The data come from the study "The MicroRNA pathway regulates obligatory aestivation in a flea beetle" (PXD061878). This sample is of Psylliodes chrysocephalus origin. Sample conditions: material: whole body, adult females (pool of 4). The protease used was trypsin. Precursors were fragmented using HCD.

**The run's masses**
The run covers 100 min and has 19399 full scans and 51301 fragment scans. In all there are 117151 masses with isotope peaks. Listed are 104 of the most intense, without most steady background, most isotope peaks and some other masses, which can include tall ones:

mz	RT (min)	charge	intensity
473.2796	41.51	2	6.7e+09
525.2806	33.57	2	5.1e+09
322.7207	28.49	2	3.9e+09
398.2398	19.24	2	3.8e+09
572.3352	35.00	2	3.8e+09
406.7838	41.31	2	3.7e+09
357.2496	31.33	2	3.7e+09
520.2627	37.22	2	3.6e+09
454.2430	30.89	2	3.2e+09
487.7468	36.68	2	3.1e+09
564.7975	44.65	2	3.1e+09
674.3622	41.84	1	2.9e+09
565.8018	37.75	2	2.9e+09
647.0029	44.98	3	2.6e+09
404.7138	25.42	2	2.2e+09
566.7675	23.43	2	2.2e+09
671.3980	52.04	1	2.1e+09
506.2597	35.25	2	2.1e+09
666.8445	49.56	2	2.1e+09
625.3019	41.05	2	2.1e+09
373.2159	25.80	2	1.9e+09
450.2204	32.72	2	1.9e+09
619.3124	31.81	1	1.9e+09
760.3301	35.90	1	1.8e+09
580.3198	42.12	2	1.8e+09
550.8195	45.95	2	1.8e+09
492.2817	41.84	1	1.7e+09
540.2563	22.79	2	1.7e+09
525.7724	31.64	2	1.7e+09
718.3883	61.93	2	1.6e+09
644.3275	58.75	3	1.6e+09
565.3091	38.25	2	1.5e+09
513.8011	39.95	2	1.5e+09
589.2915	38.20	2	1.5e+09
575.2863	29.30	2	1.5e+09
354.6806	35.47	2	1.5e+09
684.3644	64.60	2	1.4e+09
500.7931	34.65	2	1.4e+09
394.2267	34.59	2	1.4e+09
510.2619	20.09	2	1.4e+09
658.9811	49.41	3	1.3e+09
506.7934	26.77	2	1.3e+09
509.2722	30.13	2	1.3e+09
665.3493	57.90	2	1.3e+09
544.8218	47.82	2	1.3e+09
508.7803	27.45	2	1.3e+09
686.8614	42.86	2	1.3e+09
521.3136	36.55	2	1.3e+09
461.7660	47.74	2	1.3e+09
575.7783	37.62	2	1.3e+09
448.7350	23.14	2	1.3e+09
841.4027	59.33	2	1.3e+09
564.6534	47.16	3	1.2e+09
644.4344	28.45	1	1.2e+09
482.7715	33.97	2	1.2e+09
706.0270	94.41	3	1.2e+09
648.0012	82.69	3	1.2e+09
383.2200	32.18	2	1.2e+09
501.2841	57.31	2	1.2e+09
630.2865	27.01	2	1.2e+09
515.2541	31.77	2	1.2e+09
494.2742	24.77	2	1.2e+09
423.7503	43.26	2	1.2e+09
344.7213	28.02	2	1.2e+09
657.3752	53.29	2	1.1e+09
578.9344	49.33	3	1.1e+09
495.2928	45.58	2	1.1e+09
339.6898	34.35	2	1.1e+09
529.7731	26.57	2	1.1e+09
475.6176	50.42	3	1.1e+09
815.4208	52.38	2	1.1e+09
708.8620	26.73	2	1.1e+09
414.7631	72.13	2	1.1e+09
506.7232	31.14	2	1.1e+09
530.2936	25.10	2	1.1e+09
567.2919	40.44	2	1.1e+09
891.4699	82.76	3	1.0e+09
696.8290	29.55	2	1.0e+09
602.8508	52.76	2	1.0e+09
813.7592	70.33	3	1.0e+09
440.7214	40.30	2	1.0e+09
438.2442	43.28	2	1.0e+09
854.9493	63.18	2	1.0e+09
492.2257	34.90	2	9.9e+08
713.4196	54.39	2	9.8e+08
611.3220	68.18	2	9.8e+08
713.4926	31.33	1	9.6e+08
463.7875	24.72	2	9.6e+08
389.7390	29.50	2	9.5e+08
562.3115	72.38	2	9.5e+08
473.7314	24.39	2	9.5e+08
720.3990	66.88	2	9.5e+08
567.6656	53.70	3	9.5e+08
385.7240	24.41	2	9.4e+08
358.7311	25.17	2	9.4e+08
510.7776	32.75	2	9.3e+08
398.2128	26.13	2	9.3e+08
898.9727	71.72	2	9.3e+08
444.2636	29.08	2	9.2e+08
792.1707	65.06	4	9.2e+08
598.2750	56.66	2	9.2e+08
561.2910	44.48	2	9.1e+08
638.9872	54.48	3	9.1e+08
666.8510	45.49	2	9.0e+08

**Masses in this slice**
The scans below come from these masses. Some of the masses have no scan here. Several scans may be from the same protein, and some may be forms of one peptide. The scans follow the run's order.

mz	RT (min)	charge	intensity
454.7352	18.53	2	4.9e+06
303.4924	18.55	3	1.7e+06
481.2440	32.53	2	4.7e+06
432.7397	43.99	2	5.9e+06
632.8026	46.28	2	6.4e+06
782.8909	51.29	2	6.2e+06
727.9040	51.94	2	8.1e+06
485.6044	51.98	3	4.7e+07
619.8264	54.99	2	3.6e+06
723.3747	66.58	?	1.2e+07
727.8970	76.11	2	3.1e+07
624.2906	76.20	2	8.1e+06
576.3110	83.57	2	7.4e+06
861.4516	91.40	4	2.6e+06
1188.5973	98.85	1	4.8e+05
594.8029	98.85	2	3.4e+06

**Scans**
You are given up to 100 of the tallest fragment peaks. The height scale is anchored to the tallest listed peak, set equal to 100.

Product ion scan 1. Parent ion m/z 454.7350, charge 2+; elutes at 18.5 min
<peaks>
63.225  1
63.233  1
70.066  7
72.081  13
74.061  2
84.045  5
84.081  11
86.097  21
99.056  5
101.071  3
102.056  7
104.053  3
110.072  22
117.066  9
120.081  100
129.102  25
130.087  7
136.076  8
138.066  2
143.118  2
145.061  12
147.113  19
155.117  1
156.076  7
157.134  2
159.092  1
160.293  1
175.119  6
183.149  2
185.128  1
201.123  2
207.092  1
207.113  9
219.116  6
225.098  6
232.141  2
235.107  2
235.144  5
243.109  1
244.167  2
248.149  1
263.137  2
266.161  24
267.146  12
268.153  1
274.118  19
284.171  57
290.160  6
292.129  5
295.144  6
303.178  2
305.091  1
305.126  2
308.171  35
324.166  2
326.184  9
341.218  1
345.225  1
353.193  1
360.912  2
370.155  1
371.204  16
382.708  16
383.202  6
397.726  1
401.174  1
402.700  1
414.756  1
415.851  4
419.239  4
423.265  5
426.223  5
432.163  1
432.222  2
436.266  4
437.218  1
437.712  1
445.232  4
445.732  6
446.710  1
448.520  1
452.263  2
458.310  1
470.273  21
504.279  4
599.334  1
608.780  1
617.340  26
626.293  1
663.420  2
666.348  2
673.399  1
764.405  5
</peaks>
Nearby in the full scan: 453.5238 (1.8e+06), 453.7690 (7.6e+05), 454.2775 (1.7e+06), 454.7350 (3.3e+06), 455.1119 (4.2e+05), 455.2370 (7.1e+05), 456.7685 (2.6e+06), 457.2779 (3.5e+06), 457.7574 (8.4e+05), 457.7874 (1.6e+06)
Matched peaks: Imm-V (72.081) | Imm-K-NH3 (84.081) | Imm-H (110.072) | a2 (117.066) | Imm-F (120.081) | y1-H2O (129.102) | y1-NH3 (130.087) | b2 (145.061) | y1 (147.113) | int SF-CO (207.113) | int SH (225.098) | int SF (235.107) | y2-H2O (266.161) | y2-NH3 (267.146) | b3-H2O (274.118) | y2 (284.171) | b3 (292.129) | int FF (295.144) | int VSH (324.166) | y3-H2O (353.193) | y3 (371.204) | y6++ (382.708) | y7++ (426.223) | prec-H2O++ (445.732) | y4-H2O (452.263) | y4 (470.273) | y5-H2O (599.334) | y5 (617.340) | y6 (764.405)
Putative peptide: GSFFVSHK
Posterior probability: 99%

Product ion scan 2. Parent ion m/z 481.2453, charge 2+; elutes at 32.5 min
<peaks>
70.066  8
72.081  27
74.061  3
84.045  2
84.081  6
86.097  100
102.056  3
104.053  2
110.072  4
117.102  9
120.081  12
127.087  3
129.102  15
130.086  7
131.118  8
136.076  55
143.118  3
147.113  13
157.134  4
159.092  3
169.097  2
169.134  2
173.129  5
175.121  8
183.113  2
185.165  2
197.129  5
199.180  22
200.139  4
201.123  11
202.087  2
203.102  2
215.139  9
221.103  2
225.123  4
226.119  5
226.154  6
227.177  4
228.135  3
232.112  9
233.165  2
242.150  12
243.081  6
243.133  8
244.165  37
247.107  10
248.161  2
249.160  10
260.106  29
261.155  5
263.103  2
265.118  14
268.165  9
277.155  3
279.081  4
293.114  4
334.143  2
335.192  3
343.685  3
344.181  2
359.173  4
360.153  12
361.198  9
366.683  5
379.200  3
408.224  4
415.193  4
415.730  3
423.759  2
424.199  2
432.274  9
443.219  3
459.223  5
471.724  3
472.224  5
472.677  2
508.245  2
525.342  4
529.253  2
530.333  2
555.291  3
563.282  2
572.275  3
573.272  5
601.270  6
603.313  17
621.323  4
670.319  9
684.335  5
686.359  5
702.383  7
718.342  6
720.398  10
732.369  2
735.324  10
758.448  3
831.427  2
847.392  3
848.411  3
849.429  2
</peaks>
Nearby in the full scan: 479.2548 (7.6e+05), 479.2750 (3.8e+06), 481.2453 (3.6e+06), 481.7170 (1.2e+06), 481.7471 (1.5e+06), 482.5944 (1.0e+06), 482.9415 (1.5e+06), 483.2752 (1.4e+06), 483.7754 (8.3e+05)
Matched peaks: Imm-P (70.066) | Imm-V (72.081) | Imm-K-NH3 (84.081) | Imm-F (120.081) | y1-H2O (129.102) | y1-NH3 (130.086) | y1 (147.113) | y2-H2O (226.154) | a2 (232.112) | y2 (244.165) | b2 (260.106) | b3 (359.173) | int PFD (360.153) | int VPFD (459.223) | y5 (603.313) | y6 (702.383)
Putative peptide: VC[Carbamidomethyl]VPFDPK
Posterior probability: 95%

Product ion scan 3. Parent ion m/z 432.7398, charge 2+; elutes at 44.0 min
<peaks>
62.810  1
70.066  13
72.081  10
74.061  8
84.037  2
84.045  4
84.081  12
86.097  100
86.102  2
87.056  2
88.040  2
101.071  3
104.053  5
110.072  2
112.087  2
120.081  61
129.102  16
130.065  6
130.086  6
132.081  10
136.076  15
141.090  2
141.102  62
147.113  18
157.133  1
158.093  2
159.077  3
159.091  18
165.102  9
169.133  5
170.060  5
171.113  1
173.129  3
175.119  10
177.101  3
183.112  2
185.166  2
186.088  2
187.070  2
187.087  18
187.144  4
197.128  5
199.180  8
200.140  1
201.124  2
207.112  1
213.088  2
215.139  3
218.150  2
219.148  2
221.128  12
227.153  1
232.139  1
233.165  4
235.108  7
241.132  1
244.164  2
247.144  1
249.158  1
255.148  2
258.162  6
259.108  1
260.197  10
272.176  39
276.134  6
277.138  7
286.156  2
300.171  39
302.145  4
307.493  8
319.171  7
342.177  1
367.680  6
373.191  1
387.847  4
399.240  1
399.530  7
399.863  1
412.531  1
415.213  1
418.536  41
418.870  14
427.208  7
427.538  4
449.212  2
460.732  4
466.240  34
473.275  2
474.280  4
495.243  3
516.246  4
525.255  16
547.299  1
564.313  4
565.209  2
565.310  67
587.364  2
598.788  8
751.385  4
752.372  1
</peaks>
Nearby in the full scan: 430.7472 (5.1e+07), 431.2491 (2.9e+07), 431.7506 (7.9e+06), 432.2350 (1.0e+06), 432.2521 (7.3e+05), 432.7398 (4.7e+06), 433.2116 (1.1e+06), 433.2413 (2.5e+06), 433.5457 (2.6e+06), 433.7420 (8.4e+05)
Matched peaks: Imm-V (72.081) | Imm-L/I (86.097) | Imm-R-NH3 (112.087) | Imm-F (120.081) | y1-NH3 (158.093) | Imm-W (159.091) | y1 (175.119) | int FS-CO (207.112) | int VF-CO (219.148) | y2 (232.139) | int FS (235.108) | int VF (247.144) | int WV-CO (258.162) | a2 (272.176) | int WV (286.156) | b2 (300.171) | y3-NH3 (302.145) | y3 (319.171) | y6-NH3++ (367.680) | b3 (399.240) | y4-NH3 (449.212) | y4 (466.240) | y5-H2O (547.299) | y5 (565.310) | y6 (751.385)
Putative peptide: LWVFSGR
Posterior probability: 99%

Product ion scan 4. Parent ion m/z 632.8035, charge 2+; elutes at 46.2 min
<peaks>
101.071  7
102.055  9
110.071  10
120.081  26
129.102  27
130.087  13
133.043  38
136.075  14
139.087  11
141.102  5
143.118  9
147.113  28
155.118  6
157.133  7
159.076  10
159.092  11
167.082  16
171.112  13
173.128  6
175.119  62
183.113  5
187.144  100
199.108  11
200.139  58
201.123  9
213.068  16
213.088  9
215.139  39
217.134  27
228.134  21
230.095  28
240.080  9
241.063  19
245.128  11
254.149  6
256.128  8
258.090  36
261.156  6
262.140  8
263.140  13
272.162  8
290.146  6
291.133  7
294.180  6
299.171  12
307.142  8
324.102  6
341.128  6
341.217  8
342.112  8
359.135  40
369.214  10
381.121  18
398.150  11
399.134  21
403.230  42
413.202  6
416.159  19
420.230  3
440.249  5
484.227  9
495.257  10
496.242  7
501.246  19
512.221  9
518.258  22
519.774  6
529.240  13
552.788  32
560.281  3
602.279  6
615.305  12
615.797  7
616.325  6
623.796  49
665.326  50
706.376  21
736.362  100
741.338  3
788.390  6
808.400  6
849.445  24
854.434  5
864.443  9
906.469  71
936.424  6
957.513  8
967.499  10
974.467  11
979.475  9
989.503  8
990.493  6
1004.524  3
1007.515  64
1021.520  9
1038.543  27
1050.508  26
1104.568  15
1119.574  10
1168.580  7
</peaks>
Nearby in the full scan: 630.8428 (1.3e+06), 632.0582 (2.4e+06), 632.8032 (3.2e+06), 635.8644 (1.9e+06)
Matched peaks: Imm-F (120.081) | a1 (133.043) | int GL-CO (143.118) | int TG (159.076) | int GL (171.112) | y1 (175.119) | int PT (199.108) | a2 (230.095) | b2-H2O (240.080) | int TGL-H2O (254.149) | int PTG (256.128) | b2 (258.090) | int TGL (272.162) | y2 (290.146) | b3-H2O (341.128) | b3 (359.135) | int PTGL (369.214) | b4-H2O (398.150) | y3 (403.230) | b4 (416.159) | int PTGLA (440.249) | y9-H2O++ (495.257) | a5 (501.246) | y4 (518.258) | b5 (529.240) | y10++ (552.788) | prec-H2O++ (623.796) | y5 (665.326) | y6 (736.362) | y7 (849.445) | y8 (906.469) | y9-H2O (989.503) | y9-NH3 (990.493) | y9 (1007.515) | y10 (1104.568)
Putative peptide: C[Carbamidomethyl]PTGLAFDLDR
Posterior probability: 99%
Apparently also in the isolation window: TLADGTPLSDFK (2+), giving y1 (147.113) | b2 (215.139) | y2 (294.180) | y4 (496.242) | y6 (706.376) | y8 (864.443) | y9 (979.475) | y10 (1050.508)

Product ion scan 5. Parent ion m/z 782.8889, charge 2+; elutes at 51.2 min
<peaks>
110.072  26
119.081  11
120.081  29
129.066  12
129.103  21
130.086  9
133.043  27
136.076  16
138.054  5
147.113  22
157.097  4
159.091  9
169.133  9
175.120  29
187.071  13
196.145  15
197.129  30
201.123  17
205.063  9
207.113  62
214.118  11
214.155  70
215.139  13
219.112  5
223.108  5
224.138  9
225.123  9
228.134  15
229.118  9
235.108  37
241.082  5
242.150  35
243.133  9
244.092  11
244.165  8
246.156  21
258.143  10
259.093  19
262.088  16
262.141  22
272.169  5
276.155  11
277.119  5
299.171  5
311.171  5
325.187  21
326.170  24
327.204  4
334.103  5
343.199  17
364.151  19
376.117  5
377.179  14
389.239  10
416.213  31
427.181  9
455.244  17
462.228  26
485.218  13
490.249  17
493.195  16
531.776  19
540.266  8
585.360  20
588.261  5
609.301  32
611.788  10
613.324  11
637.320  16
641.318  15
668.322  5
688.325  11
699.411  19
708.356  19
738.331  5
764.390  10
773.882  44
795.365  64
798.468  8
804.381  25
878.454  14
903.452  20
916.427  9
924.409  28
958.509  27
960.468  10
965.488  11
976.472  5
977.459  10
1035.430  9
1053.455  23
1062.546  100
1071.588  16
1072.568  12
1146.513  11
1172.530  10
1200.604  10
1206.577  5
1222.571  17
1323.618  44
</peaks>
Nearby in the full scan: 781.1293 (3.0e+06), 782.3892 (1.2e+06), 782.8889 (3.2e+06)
Matched peaks: Imm-F (120.081) | y1-H2O (129.103) | y1-NH3 (130.086) | Imm-C(cam) (133.043) | y1 (147.113) | a2 (214.155) | b2-H2O (224.138) | b2-NH3 (225.123) | b2 (242.150) | int SGL (258.143) | y2 (262.141) | b3-H2O (325.187) | b3-NH3 (326.170) | b3 (343.199) | b4-H2O (485.218) | y4 (490.249) | y10++ (531.776) | y11++ (611.788) | y5 (637.320) | y6 (708.356) | prec-H2O++ (773.882) | y8 (878.454) | y9 (965.488) | y10 (1062.546) | b11-H2O (1172.530) | y11 (1222.571) | y12 (1323.618)
Putative peptide: QITC[Carbamidomethyl]PSGLAFDIDK
Posterior probability: 99%

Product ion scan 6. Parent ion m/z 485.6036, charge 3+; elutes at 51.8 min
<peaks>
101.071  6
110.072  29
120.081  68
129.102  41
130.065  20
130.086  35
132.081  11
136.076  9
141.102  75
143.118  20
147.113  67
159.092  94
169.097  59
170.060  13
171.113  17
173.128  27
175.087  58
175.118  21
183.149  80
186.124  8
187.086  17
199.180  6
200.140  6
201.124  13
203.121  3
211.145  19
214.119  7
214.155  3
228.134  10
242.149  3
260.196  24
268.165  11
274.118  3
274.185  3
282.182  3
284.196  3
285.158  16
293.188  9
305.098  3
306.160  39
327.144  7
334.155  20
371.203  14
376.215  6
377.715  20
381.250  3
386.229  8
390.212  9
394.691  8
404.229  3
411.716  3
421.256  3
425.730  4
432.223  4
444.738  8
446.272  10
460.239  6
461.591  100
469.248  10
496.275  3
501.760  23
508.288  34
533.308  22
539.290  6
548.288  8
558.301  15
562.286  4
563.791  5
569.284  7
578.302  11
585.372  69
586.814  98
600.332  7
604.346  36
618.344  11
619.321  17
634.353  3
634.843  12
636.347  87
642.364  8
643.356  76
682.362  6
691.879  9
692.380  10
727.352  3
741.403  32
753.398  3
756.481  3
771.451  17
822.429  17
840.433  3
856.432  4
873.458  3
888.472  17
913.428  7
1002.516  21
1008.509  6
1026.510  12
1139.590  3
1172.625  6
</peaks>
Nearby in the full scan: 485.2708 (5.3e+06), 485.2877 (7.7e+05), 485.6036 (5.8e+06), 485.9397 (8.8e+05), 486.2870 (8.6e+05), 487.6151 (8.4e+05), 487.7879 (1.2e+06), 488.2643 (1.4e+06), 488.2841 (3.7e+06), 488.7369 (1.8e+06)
Matched peaks: Imm-H (110.072) | Imm-F (120.081) | y1-H2O (129.102) | y1-NH3 (130.086) | a2 (141.102) | int LG-CO (143.118) | y1 (147.113) | Imm-W (159.092) | b2 (169.097) | int LG (171.113) | int PL-CO (183.149) | int LN-CO (200.140) | int PL (211.145) | int LN (228.134) | y2 (260.196) | int PLG (268.165) | int SW (274.118) | b3 (282.182) | int LGL (284.196) | int GLN (285.158) | y6++ (371.203) | int PLGL (381.250) | b8++ (425.730) | int GLNF (432.223) | y7++ (444.738) | y3 (446.272) | y12+++ (461.591) | y8++ (501.760) | y4 (533.308) | y9++ (558.301) | y10-NH3++ (578.302) | y10++ (586.814) | y5 (604.346) | y11-H2O++ (634.353) | y11-NH3++ (634.843) | int PLGLNF (642.364) | y11++ (643.356) | y12++ (691.879) | y12++ M+1 (692.380) | y6 (741.403) | y7 (888.472) | y8 (1002.516) | y10 (1172.625)
Putative peptide: APLGLNFHASWLK picked at isotope +1
Posterior probability: 99%

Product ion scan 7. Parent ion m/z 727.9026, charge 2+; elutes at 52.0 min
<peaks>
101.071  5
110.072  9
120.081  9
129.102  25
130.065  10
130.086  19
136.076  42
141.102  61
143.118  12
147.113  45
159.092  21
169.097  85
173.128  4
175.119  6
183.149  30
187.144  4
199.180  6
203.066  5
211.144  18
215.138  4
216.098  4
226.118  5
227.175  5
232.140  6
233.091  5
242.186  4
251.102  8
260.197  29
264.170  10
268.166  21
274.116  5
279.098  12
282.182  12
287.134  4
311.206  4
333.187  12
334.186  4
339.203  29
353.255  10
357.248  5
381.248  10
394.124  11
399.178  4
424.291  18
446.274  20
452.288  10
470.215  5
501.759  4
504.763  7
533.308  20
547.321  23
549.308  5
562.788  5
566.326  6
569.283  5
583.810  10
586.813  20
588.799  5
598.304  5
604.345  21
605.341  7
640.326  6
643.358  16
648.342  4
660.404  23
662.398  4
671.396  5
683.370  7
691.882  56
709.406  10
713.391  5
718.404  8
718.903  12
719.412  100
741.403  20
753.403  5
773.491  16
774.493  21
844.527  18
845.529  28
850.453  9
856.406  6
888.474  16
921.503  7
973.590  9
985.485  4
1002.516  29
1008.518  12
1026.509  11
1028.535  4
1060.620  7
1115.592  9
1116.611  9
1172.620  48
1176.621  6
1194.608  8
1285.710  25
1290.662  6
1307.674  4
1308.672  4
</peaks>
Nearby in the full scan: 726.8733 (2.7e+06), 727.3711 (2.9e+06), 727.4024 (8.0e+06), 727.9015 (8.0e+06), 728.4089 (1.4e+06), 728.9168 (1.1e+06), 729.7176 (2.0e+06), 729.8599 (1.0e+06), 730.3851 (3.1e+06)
Matched peaks: Imm-H (110.072) | Imm-F (120.081) | y1-H2O (129.102) | y1-NH3 (130.086) | a2 (141.102) | y1 (147.113) | Imm-W (159.092) | b2 (169.097) | int PL-CO (183.149) | int PL (211.144) | y2-H2O (242.186) | y2 (260.197) | b3-H2O (264.170) | int PLG (268.166) | int SW (274.116) | b3 (282.182) | a4 (311.206) | b4 (339.203) | int PLGL (381.248) | int NFH (399.178) | a5 (424.291) | y3 (446.274) | b5 (452.288) | int NFHA (470.215) | y8++ (501.759) | b10++ (504.763) | y4 (533.308) | b6-NH3 (549.308) | b6 (566.326) | y10++ (586.813) | b11-H2O++ (588.799) | y5 (604.345) | y11++ (643.358) | y12-NH3++ (683.370) | y12++ (691.882) | b7 (713.391) | prec-H2O++ (718.404) | prec-H2O++ M+1 (718.903) | y6 (741.403) | b8 (850.453) | y7 (888.474) | b9 (921.503) | y8-NH3 (985.485) | y8 (1002.516) | b10 (1008.518) | y9 (1115.592) | y10 (1172.620) | b11 (1194.608) | y11 (1285.710) | b12-NH3 (1290.662) | b12 (1307.674) | b12 M+1 (1308.672)
Putative peptide: APLGLNFHASWLK picked at isotope +1
Posterior probability: 99%

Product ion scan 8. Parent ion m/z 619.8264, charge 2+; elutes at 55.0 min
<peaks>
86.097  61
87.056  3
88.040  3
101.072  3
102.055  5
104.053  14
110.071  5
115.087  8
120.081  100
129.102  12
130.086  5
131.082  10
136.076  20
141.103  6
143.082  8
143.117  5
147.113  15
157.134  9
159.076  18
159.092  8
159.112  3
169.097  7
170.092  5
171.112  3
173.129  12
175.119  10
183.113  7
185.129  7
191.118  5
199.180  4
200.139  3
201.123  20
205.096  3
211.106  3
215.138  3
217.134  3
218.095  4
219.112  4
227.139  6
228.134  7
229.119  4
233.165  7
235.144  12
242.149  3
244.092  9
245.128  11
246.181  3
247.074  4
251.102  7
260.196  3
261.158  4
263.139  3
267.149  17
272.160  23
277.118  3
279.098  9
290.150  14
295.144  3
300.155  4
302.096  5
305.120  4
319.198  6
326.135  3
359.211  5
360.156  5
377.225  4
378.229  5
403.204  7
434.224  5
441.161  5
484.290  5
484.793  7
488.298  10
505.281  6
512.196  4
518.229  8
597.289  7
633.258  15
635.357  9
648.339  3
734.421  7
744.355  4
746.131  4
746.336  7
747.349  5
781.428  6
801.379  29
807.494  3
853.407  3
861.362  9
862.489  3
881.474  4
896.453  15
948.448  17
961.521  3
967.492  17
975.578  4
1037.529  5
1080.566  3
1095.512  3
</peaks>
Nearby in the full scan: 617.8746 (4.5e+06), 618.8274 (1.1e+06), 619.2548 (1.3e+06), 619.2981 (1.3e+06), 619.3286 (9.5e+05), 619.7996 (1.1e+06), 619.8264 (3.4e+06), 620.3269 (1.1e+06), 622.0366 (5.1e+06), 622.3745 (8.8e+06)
Matched peaks: Imm-L/I (86.097) | Imm-D (88.040) | y1-H2O (129.102) | y1-NH3 (130.086) | a2 (131.082) | Imm-Y (136.076) | y1 (147.113) | b2 (159.076) | y2 (246.181) | b3 (272.160) | int LAD (300.155) | y4 (505.281) | y6 (781.428) | y7 (896.453) | y8 (967.492) | y9 (1080.566)
Putative peptide: SALADYLC[Carbamidomethyl]VVK
Posterior probability: 99%
Apparently also in the isolation window: AAFFGFYDTAK (2+), giving b2 (143.082) | b3 (290.150) | y3 (319.198) | y4 (434.224) | y5 (597.289) | y6 (744.355) | y7 (801.379) | y8 (948.448) | y9 (1095.512)

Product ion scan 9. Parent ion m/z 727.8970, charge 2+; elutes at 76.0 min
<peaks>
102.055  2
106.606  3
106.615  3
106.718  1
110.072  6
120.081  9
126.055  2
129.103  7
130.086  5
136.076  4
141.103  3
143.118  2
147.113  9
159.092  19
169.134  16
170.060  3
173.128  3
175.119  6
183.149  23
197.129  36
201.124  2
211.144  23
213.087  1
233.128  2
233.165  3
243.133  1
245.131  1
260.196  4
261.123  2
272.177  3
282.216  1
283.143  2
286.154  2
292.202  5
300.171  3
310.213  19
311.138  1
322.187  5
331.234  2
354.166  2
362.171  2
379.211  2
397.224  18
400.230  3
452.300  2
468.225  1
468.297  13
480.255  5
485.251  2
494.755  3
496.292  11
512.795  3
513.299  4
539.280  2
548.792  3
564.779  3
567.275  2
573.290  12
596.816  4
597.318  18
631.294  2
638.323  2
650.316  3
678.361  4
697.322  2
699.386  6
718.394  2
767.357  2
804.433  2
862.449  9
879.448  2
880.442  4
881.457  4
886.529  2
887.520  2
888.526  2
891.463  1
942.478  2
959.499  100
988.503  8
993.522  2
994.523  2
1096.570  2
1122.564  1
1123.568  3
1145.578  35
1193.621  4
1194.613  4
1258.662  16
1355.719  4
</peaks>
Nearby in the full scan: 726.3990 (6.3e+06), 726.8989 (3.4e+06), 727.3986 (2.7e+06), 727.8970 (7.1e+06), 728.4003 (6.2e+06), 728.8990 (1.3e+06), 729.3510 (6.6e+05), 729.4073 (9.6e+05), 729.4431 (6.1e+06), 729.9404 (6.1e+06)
Matched peaks: Imm-F (120.081) | Imm-Y (136.076) | Imm-W (159.092) | a2 (169.134) | y1 (175.119) | int PI-CO (183.149) | b2 (197.129) | int PI (211.144) | int PY-CO (233.128) | int PY (261.123) | int IW-CO (272.177) | a3 (282.216) | int YF-CO (283.143) | b3-H2O (292.202) | int IW (300.171) | b3 (310.213) | int YF (311.138) | y2 (322.187) | int PYT (362.171) | int PIW (397.224) | y3-NH3 (468.225) | a4 (468.297) | y7++ (480.255) | y3 (485.251) | b4 (496.292) | y8-NH3++ (564.779) | y8++ (573.290) | int PYTLY (638.323) | y10++ (678.361) | y5 (699.386) | y6 (862.449) | y7-NH3 (942.478) | y7 (959.499) | y8 (1145.578) | y9 (1258.662) | y10 (1355.719)
Putative peptide: VPIWPYTLYFR
Posterior probability: 99%

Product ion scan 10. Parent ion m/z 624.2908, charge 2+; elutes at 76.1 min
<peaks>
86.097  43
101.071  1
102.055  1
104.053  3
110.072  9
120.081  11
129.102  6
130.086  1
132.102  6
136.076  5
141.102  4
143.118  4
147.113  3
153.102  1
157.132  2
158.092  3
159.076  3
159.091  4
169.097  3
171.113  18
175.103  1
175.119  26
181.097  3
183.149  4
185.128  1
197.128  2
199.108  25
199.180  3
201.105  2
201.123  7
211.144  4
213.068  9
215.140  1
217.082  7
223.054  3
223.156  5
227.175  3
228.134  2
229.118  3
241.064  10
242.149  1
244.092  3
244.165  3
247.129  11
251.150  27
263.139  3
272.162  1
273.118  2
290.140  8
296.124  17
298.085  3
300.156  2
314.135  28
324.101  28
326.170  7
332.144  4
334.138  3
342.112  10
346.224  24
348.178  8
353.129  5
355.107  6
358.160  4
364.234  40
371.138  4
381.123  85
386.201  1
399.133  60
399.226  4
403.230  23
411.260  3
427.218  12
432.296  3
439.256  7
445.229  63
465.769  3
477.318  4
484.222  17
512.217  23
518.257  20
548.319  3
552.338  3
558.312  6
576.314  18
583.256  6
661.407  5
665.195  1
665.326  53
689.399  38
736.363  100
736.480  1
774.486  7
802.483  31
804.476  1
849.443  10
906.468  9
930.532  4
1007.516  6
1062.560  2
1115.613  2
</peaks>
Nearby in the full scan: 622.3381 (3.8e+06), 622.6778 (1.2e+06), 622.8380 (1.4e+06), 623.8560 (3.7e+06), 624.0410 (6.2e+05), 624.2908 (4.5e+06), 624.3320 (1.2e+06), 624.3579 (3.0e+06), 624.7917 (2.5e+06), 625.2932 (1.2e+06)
Against scan 4, the neutral mass is about 17.03 Da lighter. Recurring here: scan 4's y1, y3, y4, y5, y6, y7, y8 and y9. Moved by the same mass: that scan's b2 to 241.064, b3 to 342.112, b4 to 399.133, b5 to 512.217.
Matched peaks: Imm-L/I (86.097) | Imm-F (120.081) | int GL-CO (143.118) | int LA-CO (157.132) | y1-NH3 (158.092) | int TG (159.076) | int GL (171.113) | y1 (175.119) | int PT-H2O (181.097) | int LA (185.128) | int PT (199.108) | int DL-CO (201.123) | a2 (213.068) | b2-H2O (223.054) | int DL (229.118) | b2 (241.064) | int GLA (242.149) | int TGL (272.162) | y2-NH3 (273.118) | b3-H2O (324.101) | int AFD (334.138) | b3 (342.112) | a4 (371.138) | b4-H2O (381.123) | y3-NH3 (386.201) | b4 (399.133) | y3 (403.230) | y8-NH3++ (445.229) | a5 (484.222) | b5 (512.217) | y4 (518.257) | b6 (583.256) | y5 (665.326) | y6 (736.363) | y7 (849.443) | y8 (906.468) | y9 (1007.516)
Putative peptide: C[Pyro-carbamidomethyl]PTGLAFDLDR
Posterior probability: 75%

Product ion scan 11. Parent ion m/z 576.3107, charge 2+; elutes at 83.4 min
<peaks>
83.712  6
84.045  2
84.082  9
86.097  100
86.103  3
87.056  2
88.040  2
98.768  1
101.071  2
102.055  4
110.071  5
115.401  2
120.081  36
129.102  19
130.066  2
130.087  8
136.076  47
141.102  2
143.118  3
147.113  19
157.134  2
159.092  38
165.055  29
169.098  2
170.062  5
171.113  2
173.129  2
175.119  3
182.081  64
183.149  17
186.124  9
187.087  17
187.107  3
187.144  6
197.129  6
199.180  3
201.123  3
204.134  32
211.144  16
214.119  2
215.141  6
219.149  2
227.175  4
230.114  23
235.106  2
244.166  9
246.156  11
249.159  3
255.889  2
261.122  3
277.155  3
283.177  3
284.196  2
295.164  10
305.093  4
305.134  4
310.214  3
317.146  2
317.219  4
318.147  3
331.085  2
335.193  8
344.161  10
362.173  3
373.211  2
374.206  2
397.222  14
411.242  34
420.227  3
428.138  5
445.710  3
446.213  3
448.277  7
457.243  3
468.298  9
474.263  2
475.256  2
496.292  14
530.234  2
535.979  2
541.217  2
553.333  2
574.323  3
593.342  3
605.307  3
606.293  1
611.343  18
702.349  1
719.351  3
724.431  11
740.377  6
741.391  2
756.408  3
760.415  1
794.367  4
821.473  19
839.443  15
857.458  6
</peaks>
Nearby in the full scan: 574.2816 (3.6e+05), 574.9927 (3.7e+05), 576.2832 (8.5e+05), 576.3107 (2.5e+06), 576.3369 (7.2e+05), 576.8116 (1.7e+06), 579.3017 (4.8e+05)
Against scan 9, the neutral mass is about 303.17 Da lighter. Shared peaks include scan 9's b2, b3 and b4. Shifted by that mass: scan 9's y3 to 182.081 (y1 here).
Matched peaks: Imm-L/I (86.097) | Imm-Y (136.076) | Imm-W (159.092) | y1 (182.081) | b2 (197.129) | y2-H2O (277.155) | y2 (295.164) | b3 (310.214) | int PYT-H2O (344.161) | int PYT (362.173) | int PIW (397.222) | a4 (468.298) | int PYTL (475.256) | b4 (496.292) | b5 (593.342) | b6 (756.408) | b7-H2O (839.443) | b7 (857.458)
Putative peptide: VPIWPYTLY
Posterior probability: 99%

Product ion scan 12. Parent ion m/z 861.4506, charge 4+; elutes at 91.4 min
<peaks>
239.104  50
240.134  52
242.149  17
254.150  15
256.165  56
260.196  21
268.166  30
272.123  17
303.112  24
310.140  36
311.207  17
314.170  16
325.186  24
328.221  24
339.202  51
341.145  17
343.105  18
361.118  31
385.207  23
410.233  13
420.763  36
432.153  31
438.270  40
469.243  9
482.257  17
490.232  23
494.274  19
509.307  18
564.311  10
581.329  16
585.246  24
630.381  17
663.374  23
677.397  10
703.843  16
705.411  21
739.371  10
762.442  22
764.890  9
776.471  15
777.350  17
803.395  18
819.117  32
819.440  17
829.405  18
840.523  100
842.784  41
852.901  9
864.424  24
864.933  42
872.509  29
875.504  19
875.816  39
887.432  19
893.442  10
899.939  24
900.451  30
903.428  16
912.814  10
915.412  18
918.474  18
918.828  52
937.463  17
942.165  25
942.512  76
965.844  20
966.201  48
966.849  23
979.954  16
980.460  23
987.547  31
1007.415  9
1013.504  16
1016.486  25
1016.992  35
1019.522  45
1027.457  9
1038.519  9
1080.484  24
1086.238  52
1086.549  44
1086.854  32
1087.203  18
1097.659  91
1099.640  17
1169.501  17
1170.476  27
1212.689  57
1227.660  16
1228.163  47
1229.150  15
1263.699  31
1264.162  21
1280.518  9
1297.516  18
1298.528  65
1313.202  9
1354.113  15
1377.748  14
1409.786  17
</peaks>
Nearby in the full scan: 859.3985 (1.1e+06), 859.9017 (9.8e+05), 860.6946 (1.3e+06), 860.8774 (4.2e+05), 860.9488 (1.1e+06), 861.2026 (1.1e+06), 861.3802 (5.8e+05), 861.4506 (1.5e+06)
Matched peaks: -
Putative peptide: no peptide assigned

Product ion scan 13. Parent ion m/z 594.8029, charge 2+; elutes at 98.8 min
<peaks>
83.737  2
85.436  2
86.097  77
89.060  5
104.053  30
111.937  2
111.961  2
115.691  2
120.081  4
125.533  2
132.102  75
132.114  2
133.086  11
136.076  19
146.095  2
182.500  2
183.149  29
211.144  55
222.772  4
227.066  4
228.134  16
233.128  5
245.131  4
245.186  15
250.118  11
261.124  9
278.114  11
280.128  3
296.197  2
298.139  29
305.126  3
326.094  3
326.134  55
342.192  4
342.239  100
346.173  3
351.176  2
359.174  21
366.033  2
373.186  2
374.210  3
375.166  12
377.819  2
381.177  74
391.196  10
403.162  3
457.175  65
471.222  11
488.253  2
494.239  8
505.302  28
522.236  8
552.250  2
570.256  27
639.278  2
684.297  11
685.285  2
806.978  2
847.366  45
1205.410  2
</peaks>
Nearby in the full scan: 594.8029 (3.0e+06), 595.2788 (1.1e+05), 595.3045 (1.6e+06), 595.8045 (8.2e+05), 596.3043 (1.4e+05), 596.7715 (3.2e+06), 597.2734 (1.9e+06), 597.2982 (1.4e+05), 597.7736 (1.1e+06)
Matched peaks: Imm-L/I (86.097) | Imm-M (104.053) | y1 (132.102) | Imm-Y (136.076) | int PL-CO (183.149) | int PL (211.144) | b2 (227.066) | int LN (228.134) | int YP-CO (233.128) | int ML (245.131) | y2 (245.186) | int NY-CO (250.118) | int YP (261.124) | int NY (278.114) | a3 (298.139) | b3 (326.134) | y3 (342.239) | int MLN (359.174) | int YPL (374.210) | int NYP (375.166) | int LNY (391.196) | b4 (457.175) | int LNYP (488.253) | y4 (505.302) | int MLNY (522.236) | b5-H2O (552.250) | b5 (570.256) | b6 (684.297) | b7 (847.366)
Putative peptide: [Gln->pyro-Glu]-QDVMLNYPLL
Posterior probability: 99%

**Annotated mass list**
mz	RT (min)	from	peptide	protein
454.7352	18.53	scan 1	GSFFVSHK	Chitin-binding type-2 domain-containing protein (A0A9P0CEG6)
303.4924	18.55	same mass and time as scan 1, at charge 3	GSFFVSHK	Chitin-binding type-2 domain-containing protein (A0A9P0CEG6)
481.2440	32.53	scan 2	VC[Carbamidomethyl]VPFDPK	DNA primase (A0A9P0CS01)
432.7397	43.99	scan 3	LWVFSGR	DNA primase (A0A9P0CS01)
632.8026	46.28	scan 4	C[Carbamidomethyl]PTGLAFDLDR	Chitin-binding type-2 domain-containing protein (A0A9P0CEG6)
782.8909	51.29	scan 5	QITC[Carbamidomethyl]PSGLAFDIDK	a variant or close relative of Chitin-binding type-2 domain-containing protein (A0A9P0CEG6)
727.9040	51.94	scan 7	APLGLNFHASWLK picked at isotope +1	Chitin-binding type-2 domain-containing protein (A0A9P0CEG6)
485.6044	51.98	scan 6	APLGLNFHASWLK picked at isotope +1	Chitin-binding type-2 domain-containing protein (A0A9P0CEG6)
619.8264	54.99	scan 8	SALADYLC[Carbamidomethyl]VVK	DNA primase (A0A9P0CS01)
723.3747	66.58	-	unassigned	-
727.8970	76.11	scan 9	VPIWPYTLYFR	Chitin-binding type-2 domain-containing protein (A0A9P0CEG6)
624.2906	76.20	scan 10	C[Pyro-carbamidomethyl]PTGLAFDLDR (uncertain)	Chitin-binding type-2 domain-containing protein (A0A9P0CEG6), if the peptide is right
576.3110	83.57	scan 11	VPIWPYTLY	Chitin-binding type-2 domain-containing protein (A0A9P0CEG6)
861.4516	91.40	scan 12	unassigned	-
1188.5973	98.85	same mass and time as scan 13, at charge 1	[Gln->pyro-Glu]-QDVMLNYPLL	116 kDa U5 small nuclear ribonucleoprotein component (A0A9P0DBP5)
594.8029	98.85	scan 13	[Gln->pyro-Glu]-QDVMLNYPLL	116 kDa U5 small nuclear ribonucleoprotein component (A0A9P0DBP5)

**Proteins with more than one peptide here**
- Scans 1, 4, 5, 6, 7, 9 and 11: 6 peptides of Chitin-binding type-2 domain-containing protein (PSYICH_LOCUS18, A0A9P0CEG6) or of its close relatives. Scan 10 may belong here too.
- Scans 2, 3 and 8: 3 peptides of DNA primase (PSYICH_LOCUS9020, A0A9P0CS01). These scans cover residues 154-160, 181-191 and 328-335 of its 427 residues.